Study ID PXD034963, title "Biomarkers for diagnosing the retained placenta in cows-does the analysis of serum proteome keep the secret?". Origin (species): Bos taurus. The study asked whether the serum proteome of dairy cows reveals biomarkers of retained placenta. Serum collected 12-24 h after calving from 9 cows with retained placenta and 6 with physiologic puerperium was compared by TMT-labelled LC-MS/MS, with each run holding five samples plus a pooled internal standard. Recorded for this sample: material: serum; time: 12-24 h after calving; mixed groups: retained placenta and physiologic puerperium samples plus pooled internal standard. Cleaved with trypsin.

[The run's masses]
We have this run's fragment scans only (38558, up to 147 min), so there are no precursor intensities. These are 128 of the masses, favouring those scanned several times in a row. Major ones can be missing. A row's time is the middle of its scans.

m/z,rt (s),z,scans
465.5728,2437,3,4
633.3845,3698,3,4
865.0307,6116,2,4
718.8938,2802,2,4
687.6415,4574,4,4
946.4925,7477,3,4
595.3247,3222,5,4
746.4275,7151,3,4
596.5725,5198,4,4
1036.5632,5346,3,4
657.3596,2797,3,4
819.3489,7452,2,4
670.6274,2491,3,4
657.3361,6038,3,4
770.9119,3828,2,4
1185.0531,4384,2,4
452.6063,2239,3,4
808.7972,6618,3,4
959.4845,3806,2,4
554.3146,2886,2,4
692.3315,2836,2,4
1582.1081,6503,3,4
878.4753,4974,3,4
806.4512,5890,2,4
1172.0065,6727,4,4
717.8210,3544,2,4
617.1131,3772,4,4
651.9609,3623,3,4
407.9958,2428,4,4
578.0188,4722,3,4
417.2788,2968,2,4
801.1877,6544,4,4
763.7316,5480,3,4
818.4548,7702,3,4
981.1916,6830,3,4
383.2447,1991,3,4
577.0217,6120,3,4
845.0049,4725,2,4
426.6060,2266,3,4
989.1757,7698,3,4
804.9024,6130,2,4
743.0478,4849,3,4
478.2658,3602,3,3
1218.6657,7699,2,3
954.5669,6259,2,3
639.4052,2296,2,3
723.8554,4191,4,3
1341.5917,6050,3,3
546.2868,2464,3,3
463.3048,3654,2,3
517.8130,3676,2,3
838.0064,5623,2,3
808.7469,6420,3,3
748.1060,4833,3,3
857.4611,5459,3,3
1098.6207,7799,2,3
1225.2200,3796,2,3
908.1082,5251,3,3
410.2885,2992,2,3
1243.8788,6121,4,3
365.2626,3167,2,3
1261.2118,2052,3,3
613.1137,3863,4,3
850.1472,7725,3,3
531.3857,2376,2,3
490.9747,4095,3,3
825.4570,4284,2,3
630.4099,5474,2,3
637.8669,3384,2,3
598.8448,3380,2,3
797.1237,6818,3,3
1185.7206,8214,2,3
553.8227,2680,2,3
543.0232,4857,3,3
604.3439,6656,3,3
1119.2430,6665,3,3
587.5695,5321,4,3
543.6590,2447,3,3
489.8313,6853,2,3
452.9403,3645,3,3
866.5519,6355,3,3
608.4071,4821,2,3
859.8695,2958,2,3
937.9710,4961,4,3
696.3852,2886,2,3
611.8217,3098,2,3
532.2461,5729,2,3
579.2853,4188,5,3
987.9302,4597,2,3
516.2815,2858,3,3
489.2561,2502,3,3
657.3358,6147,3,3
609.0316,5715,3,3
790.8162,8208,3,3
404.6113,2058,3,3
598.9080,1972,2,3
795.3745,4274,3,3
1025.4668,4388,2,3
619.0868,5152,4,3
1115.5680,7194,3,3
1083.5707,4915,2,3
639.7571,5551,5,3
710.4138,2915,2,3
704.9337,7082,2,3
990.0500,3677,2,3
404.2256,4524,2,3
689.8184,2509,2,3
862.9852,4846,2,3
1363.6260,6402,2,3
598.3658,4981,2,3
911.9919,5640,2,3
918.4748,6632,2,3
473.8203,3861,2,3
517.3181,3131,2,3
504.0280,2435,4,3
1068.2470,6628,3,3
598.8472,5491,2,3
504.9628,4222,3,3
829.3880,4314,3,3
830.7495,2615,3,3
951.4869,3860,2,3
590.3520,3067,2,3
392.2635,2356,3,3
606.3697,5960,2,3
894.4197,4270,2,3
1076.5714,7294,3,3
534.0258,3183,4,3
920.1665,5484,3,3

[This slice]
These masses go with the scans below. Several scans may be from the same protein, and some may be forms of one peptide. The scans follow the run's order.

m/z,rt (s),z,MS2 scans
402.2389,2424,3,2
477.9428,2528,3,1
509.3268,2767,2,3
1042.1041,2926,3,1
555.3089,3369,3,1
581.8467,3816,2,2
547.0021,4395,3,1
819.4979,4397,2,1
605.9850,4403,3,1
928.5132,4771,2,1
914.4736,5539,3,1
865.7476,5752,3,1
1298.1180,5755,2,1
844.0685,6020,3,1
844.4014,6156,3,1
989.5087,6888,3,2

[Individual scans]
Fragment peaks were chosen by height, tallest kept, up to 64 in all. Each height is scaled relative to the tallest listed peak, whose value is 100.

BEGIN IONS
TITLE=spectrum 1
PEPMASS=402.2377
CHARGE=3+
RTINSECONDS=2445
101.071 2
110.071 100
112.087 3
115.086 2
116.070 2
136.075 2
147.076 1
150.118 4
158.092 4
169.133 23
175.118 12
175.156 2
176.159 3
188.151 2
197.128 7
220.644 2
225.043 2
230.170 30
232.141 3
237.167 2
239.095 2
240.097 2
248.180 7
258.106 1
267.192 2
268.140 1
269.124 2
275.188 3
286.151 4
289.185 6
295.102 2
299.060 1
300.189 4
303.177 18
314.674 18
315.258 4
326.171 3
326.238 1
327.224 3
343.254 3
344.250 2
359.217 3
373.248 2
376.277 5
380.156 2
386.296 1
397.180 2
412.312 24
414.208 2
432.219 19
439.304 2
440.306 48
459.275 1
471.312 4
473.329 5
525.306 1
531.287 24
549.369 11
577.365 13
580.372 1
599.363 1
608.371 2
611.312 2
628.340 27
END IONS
Match: [TMT6plex]-PLHPVEQR, probability 0.99
Interpreted peaks:
ion	m/z
H immonium	110.071
b2	440.306
intact tag	230.170
y5	628.340
a2	412.312
y4	531.287
internal PV-CO	169.133
y3	432.219
y5 2+	314.674
y2	303.177
b3	577.365
y1	175.118
a3	549.369
internal PV	197.128
b3 2+	289.185
y2-NH3	286.151
y1-NH3	158.092
b1	327.224
R-NH3 immonium	112.087
internal PVE	326.171
internal EQ-H2O	240.097
y3-H2O	414.208
y5-NH3	611.312
Q immonium	101.071
internal EQ	258.106

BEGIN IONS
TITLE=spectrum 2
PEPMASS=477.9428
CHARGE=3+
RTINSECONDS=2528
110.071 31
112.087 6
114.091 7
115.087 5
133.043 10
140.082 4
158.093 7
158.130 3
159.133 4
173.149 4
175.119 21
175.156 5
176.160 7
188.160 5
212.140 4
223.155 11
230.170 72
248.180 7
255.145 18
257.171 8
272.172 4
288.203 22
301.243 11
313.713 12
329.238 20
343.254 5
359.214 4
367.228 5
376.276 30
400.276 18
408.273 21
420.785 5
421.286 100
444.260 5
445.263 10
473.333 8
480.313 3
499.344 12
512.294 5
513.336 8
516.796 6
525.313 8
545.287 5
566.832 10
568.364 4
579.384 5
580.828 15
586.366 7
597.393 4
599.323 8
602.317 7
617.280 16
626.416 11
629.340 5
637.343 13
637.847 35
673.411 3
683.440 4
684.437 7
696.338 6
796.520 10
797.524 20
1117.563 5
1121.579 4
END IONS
Match: [TMT6plex]-IK[TMT6plex]DC[Carbamidomethyl]GQPR, probability 0.99
Interpreted peaks:
ion	m/z
intact tag	230.170
y1	175.119
b3 2+	408.273
b3-H2O	797.524
y2-NH3	255.145
y5	617.280
b6 2+	580.828
C(cam) immonium	133.043
y1-NH3	158.093
R-NH3 immonium	112.087
b5 2+	516.796
y7 2+	545.287
b1	343.254
y2	272.172
Probable second peptide in the scan: [TMT6plex]-VAVSSC[Carbamidomethyl]SSHIR/3 at m/z 477.92, with y2 288.203, b2 400.276, b3 499.344, y4 512.294, y5 599.323, b5 673.411

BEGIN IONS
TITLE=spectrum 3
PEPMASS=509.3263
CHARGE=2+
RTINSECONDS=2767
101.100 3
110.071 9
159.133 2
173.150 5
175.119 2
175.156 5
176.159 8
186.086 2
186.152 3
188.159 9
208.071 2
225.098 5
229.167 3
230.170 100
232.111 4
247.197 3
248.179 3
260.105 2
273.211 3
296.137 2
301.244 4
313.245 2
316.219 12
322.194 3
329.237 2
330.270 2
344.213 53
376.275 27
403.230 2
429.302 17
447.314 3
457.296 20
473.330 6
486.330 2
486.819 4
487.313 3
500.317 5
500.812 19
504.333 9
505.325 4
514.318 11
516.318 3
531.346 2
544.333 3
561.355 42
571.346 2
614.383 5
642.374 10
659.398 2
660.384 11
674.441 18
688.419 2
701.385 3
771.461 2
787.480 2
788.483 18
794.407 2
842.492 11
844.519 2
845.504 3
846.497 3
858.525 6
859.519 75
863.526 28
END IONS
Match: [TMT6plex]-GAVGGAK[TMT6plex], probability 0.95
Interpreted peaks:
ion	m/z
intact tag	230.170
y4	561.355
y1	376.275
b3	457.296
parent-NH3 2+	500.812
a3	429.302
b4	514.318
b6	642.374
y3	504.333
parent-H2O 2+	500.317
a6	614.383
y4-NH3	544.333
y2	447.314
internal GGA	186.086

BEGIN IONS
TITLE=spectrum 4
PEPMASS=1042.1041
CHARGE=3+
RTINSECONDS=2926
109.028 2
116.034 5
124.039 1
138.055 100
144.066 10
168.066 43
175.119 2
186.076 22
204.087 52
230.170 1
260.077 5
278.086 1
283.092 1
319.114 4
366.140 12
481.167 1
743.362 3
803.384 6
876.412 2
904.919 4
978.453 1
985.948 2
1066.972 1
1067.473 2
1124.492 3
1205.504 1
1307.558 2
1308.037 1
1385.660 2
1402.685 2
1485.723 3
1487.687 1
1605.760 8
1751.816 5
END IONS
Match: no reliable match

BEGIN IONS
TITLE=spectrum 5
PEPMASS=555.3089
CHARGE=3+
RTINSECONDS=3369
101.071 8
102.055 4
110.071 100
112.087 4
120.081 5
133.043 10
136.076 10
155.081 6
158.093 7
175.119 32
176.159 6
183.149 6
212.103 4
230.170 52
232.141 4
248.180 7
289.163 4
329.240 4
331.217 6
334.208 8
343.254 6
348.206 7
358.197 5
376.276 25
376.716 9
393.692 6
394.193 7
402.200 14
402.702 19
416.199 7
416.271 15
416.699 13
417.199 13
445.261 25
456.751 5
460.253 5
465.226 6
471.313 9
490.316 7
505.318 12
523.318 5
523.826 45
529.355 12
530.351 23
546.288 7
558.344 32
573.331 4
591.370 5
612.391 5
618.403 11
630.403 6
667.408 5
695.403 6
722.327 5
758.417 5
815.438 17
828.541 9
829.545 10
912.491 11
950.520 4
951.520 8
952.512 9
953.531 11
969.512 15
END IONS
Match: [TMT6plex]-TNIHGPGGGALLGDR, probability 0.99
Interpreted peaks:
ion	m/z
H immonium	110.071
intact tag	230.170
b3	558.344
y1	175.119
b2	445.261
a3	530.351
y9	815.438
y11	969.512
y10	912.491
b5 2+	376.716
b4 2+	348.206
y1-NH3	158.093
b10 2+	546.288
internal GP	155.081
b1	331.217
b4	695.403
y8	758.417
y10 2+	456.751
a4	667.408
y4	460.253
internal GPG	212.103
y5	573.331
R-NH3 immonium	112.087

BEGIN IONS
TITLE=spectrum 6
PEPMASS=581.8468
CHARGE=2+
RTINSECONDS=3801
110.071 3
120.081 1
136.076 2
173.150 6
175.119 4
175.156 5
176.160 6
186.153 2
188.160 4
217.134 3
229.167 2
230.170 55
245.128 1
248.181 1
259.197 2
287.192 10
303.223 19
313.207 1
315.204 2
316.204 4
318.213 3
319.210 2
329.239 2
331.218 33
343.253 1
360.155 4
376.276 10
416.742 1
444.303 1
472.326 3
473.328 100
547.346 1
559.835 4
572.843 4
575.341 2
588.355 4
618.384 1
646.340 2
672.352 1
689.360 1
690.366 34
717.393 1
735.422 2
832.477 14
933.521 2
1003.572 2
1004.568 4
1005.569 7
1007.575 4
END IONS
Match: not identified

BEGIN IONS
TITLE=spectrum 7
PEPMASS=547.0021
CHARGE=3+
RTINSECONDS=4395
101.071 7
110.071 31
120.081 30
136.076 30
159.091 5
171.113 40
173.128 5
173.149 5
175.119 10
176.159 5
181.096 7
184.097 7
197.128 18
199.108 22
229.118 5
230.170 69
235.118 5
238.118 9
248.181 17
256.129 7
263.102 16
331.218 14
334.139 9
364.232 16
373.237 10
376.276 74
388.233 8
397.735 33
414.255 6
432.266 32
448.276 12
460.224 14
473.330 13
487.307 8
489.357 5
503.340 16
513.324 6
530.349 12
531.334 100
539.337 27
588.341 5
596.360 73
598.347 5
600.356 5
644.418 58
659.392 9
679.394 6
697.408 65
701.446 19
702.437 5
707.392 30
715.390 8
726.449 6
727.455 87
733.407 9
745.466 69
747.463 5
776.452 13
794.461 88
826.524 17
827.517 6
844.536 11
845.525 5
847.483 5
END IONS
Match: [TMT6plex]-TTVITVPTGYK[TMT6plex] selected as M+1, probability 0.99
Interpreted peaks:
ion	m/z
b3	531.334
y5	794.461
b5-H2O	727.455
y1	376.276
y3	596.360
b5	745.466
intact tag	230.170
y4	697.408
b4	644.418
internal PT-CO	171.113
y5 2+	397.735
b2	432.266
Y immonium	136.076
y2	539.337
internal PT	199.108
internal VP	197.128
b6-H2O	826.524
a3	503.340
b1	331.218
y5-H2O	776.452
b6	844.536
internal PTG-H2O	238.118
internal PT-H2O	181.096
internal PTG	256.129
b3-H2O	513.324
b2-H2O	414.255
y4-H2O	679.394

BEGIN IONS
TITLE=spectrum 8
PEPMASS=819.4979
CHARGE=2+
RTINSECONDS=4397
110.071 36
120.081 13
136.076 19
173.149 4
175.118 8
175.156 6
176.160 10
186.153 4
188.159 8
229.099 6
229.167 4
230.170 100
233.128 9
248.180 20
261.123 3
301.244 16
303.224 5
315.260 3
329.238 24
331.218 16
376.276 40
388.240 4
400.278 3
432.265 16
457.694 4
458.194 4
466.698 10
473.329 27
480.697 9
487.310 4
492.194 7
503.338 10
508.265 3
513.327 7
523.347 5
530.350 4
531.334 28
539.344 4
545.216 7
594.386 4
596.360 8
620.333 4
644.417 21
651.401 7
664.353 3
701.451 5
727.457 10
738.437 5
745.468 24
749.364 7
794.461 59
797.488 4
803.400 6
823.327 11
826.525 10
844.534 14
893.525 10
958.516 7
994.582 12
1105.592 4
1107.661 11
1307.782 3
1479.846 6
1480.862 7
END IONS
Match: [TMT6plex]-TTVITVPTGYK[TMT6plex], probability 0.99
Interpreted peaks:
ion	m/z
intact tag	230.170
y5	794.461
y1	376.276
b3	531.334
b5	745.468
b4	644.417
Y immonium	136.076
b2	432.265
b1	331.218
b6	844.534
y7	994.582
y8	1107.661
b6-H2O	826.525
a3	503.338
b5-H2O	727.457
y6	893.525
y3	596.360
b3-H2O	513.327
a1	303.224
y2	539.344
y10	1307.782

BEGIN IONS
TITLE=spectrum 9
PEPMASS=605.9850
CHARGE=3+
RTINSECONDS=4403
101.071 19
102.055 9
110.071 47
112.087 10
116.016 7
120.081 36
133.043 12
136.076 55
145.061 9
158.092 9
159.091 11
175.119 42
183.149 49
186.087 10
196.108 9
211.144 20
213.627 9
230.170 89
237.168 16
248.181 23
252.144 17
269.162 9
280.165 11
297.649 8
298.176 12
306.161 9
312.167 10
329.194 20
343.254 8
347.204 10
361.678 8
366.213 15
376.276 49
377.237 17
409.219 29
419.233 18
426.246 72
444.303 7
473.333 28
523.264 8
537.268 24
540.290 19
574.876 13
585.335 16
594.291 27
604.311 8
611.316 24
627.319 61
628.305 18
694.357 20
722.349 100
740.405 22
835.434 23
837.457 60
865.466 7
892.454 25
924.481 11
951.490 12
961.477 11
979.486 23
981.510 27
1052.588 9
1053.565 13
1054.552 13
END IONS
Match: [TMT6plex]-FC[Carbamidomethyl]GQLGSPLSNPPGR, probability 0.99
Interpreted peaks:
ion	m/z
b4	722.349
intact tag	230.170
y4	426.246
y6	627.319
y8	837.457
internal PL-CO	183.149
y1	175.119
F immonium	120.081
y4-NH3	409.219
y10	981.510
b3	594.291
b6	892.454
b2	537.268
b7	979.486
b5	835.434
y7	740.405
internal PL	211.144
a4	694.357
y3	329.194
Q immonium	101.071
y5	540.290
y8 2+	419.233
b1	377.237
a7	951.490
internal SPL	298.176
C(cam) immonium	133.043
b7-H2O	961.477
y9	924.481
internal SPL-H2O	280.165
R-NH3 immonium	112.087
y3-NH3	312.167
internal GQ	186.087
y1-NH3	158.092
y4 2+	213.627
internal GS	145.061
y5-NH3	523.264

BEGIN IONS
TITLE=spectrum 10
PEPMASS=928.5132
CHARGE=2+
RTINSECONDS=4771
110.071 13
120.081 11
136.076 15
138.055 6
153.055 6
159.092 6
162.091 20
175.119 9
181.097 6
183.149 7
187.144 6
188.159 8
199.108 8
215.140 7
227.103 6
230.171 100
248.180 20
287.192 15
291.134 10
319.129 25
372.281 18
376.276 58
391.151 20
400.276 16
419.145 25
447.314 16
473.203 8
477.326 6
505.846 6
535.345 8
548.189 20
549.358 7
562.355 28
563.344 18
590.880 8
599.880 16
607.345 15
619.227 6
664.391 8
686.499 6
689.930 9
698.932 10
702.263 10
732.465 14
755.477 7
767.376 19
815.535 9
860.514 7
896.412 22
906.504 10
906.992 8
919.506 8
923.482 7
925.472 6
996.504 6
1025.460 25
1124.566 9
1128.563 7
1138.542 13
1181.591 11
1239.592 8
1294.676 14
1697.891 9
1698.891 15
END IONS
Match: [TMT6plex]-GLYTC[Carbamidomethyl]TAQGIWK[TMT6plex], probability 0.99
Interpreted peaks:
ion	m/z
intact tag	230.171
y1	376.276
y2	562.355
a2	372.281
b3	563.344
b2	400.276
Y immonium	136.076
b1	287.192
y4	732.465
b10	1294.676
b9	1181.591
b8	1124.566
b4	664.391
parent-H2O 2+	919.506
a3	535.345
y5	860.514
b6	925.472
b7	996.504
W immonium	159.092

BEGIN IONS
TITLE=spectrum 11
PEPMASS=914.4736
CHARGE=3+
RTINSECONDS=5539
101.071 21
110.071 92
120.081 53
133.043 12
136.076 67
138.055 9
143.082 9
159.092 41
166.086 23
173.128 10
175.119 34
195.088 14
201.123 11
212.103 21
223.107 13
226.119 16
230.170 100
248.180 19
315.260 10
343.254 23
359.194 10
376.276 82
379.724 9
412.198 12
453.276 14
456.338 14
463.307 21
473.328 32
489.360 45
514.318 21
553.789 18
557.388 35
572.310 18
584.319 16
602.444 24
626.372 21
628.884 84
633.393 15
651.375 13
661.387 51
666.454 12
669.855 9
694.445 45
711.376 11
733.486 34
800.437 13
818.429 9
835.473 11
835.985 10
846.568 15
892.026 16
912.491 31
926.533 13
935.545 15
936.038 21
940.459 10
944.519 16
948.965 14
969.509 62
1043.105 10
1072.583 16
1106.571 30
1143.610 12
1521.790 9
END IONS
Against scan 5, the neutral mass is about 1077.49 Da heavier. Shared peaks include scan 5's y1, y10 and y11.
Match: [TMT6plex]-LGNFPWQAYTN[Deamidated]IHGPGGGALLGDR, probability 0.65; alternatively [TMT6plex]-LGNFPWQAYTNIHGPGGGALLGDR selected as M+1, probability 0.25
Interpreted peaks (top candidate):
ion	m/z
intact tag	230.170
H immonium	110.071
Y immonium	136.076
y11	969.509
F immonium	120.081
b4	661.387
W immonium	159.092
y1	175.119
y10	912.491
y12	1106.571
b1	343.254
internal GPG	212.103
Q immonium	101.071
b3	514.318
y12 2+	553.789
b6	944.519
b7	1072.583
a4	633.393
internal PWQ	412.198
b8	1143.610
a1	315.260

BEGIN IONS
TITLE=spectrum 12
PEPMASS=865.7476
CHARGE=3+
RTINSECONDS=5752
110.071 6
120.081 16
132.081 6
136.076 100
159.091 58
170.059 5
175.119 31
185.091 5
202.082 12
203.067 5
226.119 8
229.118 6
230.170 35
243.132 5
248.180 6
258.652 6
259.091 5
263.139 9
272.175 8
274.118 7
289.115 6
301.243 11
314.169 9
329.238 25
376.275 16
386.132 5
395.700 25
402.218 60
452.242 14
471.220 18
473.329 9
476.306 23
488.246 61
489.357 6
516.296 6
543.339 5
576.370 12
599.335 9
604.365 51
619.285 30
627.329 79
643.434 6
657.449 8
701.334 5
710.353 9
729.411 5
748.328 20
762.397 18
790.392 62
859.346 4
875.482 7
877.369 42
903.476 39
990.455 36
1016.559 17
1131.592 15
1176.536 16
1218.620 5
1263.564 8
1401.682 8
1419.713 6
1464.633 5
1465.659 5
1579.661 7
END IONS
Match: [TMT6plex]-GDPQYLLDSNSWIEEMPSER, probability 0.99
Interpreted peaks:
ion	m/z
Y immonium	136.076
b4	627.329
b5	790.392
y4	488.246
b2	402.218
W immonium	159.091
y7	877.369
b6	903.476
y8	990.455
intact tag	230.170
y1	175.119
y5	619.285
y6	748.328
y4-NH3	471.220
a5	762.397
b7	1016.559
y9	1176.536
b8	1131.592
internal SN	202.082
a4	599.335
y10	1263.564
b11-H2O	1401.682
internal PQ	226.119
y13	1579.661
internal SW	274.118
a6	875.482
internal SNS	289.115
internal LD	229.118
internal IE	243.132
b9	1218.620
internal DS	203.067
internal EE	259.091
internal PS	185.091
y12	1464.633

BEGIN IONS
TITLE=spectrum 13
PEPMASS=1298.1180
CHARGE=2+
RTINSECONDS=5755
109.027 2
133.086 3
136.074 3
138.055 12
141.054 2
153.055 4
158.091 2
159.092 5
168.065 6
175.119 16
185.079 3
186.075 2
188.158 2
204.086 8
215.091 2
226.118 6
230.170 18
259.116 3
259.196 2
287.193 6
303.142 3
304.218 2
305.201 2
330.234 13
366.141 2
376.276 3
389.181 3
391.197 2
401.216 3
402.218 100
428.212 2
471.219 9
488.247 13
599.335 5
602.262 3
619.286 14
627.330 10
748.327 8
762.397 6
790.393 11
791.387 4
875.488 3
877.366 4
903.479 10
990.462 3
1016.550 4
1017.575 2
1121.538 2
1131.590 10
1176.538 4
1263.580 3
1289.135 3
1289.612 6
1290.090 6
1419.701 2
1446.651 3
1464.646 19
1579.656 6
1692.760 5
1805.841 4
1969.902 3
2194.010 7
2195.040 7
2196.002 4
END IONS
Same neutral mass as scan 12, in a different charge state and at about the same time. Shared peaks include that scan's y5, y6, y7, y8, y9, y10, y12 and y13.
Match: [TMT6plex]-GDPQYLLDSNSWIEEMPSER, probability 0.99
Interpreted peaks:
ion	m/z
b2	402.218
y12	1464.646
intact tag	230.170
y1	175.119
y5	619.286
y4	488.247
b5	790.393
b4	627.330
b6	903.479
b8	1131.590
y4-NH3	471.219
y6	748.327
y18	2194.010
parent-NH3 2+	1289.612
b1	287.193
a5	762.397
internal PQ	226.118
y13	1579.656
y14	1692.760
W immonium	159.092
a4	599.335
y15	1805.841
y7	877.366
y9	1176.538
b7	1016.550
y10	1263.580
internal PQY	389.181
y8	990.462
a6	875.488
y5-NH3	602.262
Y immonium	136.074
y12-H2O	1446.651
y1-NH3	158.091
b11	1419.701
y3	391.197
a1	259.196

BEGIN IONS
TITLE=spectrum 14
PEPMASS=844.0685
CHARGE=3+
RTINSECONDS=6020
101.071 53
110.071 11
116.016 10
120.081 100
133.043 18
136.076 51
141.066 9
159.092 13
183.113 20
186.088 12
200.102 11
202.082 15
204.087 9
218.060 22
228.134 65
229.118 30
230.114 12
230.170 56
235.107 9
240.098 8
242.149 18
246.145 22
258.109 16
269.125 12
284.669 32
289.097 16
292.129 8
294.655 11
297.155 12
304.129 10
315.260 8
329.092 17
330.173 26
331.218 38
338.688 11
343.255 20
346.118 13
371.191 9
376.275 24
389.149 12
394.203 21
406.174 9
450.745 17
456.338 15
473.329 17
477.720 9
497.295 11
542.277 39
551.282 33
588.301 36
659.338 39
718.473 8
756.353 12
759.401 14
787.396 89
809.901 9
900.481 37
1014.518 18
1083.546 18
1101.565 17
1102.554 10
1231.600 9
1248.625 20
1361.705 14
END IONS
Match: [TMT6plex]-TPC[Carbamidomethyl]AQLNSFLQEYGTQGC[Carbamidomethyl]QV, probability 0.99
Interpreted peaks:
ion	m/z
F immonium	120.081
b5	787.396
y2-H2O	228.134
intact tag	230.170
Q immonium	101.071
Y immonium	136.076
b4	659.338
b1	331.218
b6	900.481
b3	588.301
y2-NH3	229.118
internal GC[Carbamidomethyl]	218.060
y2	246.145
b9	1248.625
b8-H2O	1083.546
internal QL	242.149
b7	1014.518
C(cam) immonium	133.043
b8	1101.565
internal QE	258.109
internal C[Carbamidomethyl]Q	289.097
internal NS	202.082
a5	759.401
b10	1361.705
internal QGC[Carbamidomethyl]	346.118
internal QG	186.088
internal TQ	230.114
y3-NH3	389.149
internal AQ	200.102
internal LQE	371.191
y3	406.174
internal SF	235.107
b9-NH3	1231.600
internal QE-H2O	240.098

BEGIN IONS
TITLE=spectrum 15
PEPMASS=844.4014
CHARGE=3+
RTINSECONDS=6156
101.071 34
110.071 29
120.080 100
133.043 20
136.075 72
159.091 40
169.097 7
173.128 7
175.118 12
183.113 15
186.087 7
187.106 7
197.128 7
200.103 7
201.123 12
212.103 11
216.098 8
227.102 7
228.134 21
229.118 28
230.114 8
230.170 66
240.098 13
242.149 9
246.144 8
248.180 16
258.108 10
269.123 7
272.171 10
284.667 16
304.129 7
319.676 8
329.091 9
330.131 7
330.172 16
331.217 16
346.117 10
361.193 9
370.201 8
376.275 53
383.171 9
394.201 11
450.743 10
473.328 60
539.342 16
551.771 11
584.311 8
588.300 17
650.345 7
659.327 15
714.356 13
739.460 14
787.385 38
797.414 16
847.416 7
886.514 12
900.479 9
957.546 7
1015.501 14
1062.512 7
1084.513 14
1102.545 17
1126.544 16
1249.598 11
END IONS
Relative to scan 14, the neutral mass is about 1.00 Da heavier. Shared peaks include that scan's b1, b3, b4, b5, b6 and y2. Moved by the same mass: scan 14's b7 to 1015.501, b8 to 1102.545, b9 to 1249.598.
Match: [TMT6plex]-TPC[Carbamidomethyl]AQLN[Deamidated]SFLQEYGTQGC[Carbamidomethyl]QV, probability 0.90
Interpreted peaks:
ion	m/z
F immonium	120.080
Y immonium	136.075
intact tag	230.170
b5	787.385
Q immonium	101.071
y2-NH3	229.118
y2-H2O	228.134
C(cam) immonium	133.043
b3	588.300
b8	1102.545
b1	331.217
b4	659.327
b8-H2O	1084.513
b7	1015.501
b9	1249.598
internal QGC[Carbamidomethyl]	346.117
b6	900.479
y2	246.144

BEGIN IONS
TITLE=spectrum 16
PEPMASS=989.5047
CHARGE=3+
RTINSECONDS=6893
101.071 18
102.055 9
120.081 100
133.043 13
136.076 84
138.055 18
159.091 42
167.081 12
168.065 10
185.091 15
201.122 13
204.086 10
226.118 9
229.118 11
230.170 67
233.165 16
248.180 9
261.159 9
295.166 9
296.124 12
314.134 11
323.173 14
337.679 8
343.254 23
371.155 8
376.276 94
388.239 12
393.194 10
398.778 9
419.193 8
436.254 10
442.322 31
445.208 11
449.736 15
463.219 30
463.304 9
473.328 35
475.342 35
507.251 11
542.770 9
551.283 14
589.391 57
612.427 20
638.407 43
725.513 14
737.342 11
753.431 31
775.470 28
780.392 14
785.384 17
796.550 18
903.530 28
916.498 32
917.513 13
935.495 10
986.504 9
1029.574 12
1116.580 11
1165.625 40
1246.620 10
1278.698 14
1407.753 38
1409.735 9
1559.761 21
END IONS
Match: [TMT6plex]-LVFWQFDLEPSEGC[Carbamidomethyl]LYDYVK[TMT6plex], probability 0.99
Interpreted peaks:
ion	m/z
F immonium	120.081
y1	376.276
Y immonium	136.076
intact tag	230.170
b3	589.391
y3	638.407
W immonium	159.091
b7	1165.625
b9	1407.753
y2	475.342
y5	916.498
b2	442.322
y4	753.431
b5	903.530
b4	775.470
b1	343.254
y11	1559.761
Q immonium	101.071
internal PS	185.091
b8	1278.698
y11 2+	780.392
internal DL-CO	201.122
C(cam) immonium	133.043
internal EPS-H2O	296.124
y6	1029.574
internal PS-H2O	167.081
internal DL	229.118
internal EPS	314.134
E immonium	102.055
internal PSEG	371.155

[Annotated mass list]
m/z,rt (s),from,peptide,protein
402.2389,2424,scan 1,[TMT6plex]-PLHPVEQR,C1R
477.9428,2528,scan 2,[TMT6plex]-IK[TMT6plex]DC[Carbamidomethyl]GQPR,C1R
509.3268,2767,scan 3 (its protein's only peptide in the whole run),[TMT6plex]-GAVGGAK[TMT6plex],USP19 (rests on one peptide)
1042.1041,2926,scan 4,not assigned,-
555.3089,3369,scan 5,[TMT6plex]-TNIHGPGGGALLGDR,C1R
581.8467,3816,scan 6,not assigned,-
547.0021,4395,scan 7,[TMT6plex]-TTVITVPTGYK[TMT6plex] selected as M+1,C1R
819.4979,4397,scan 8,[TMT6plex]-TTVITVPTGYK[TMT6plex],C1R
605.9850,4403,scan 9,[TMT6plex]-FC[Carbamidomethyl]GQLGSPLSNPPGR,C1R
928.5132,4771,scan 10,[TMT6plex]-GLYTC[Carbamidomethyl]TAQGIWK[TMT6plex],C1R
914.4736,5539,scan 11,[TMT6plex]-LGNFPWQAYTN[Deamidated]IHGPGGGALLGDR (uncertain),C1R
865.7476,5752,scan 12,[TMT6plex]-GDPQYLLDSNSWIEEMPSER,C4
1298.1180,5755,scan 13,[TMT6plex]-GDPQYLLDSNSWIEEMPSER,C4
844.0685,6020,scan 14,[TMT6plex]-TPC[Carbamidomethyl]AQLNSFLQEYGTQGC[Carbamidomethyl]QV,C4
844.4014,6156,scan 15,[TMT6plex]-TPC[Carbamidomethyl]AQLN[Deamidated]SFLQEYGTQGC[Carbamidomethyl]QV,C4
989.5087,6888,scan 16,[TMT6plex]-LVFWQFDLEPSEGC[Carbamidomethyl]LYDYVK[TMT6plex],C1R

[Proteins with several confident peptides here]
- Scans 1, 2, 5, 7, 8, 9, 10, 11 and 16: 8 peptides of Complement C1r subcomponent (C1R, A0A3Q1MGP1). These scans cover residues 59-69, 72-91, 102-116, 387-394, 439-450, 468-475 and 486-509 of its 719 residues.
- Scans 12, 13, 14 and 15: 2 peptides of Complement C4 (C4, P01030). These scans cover residues 1694-1713 and 1722-1741 of its 1741 residues.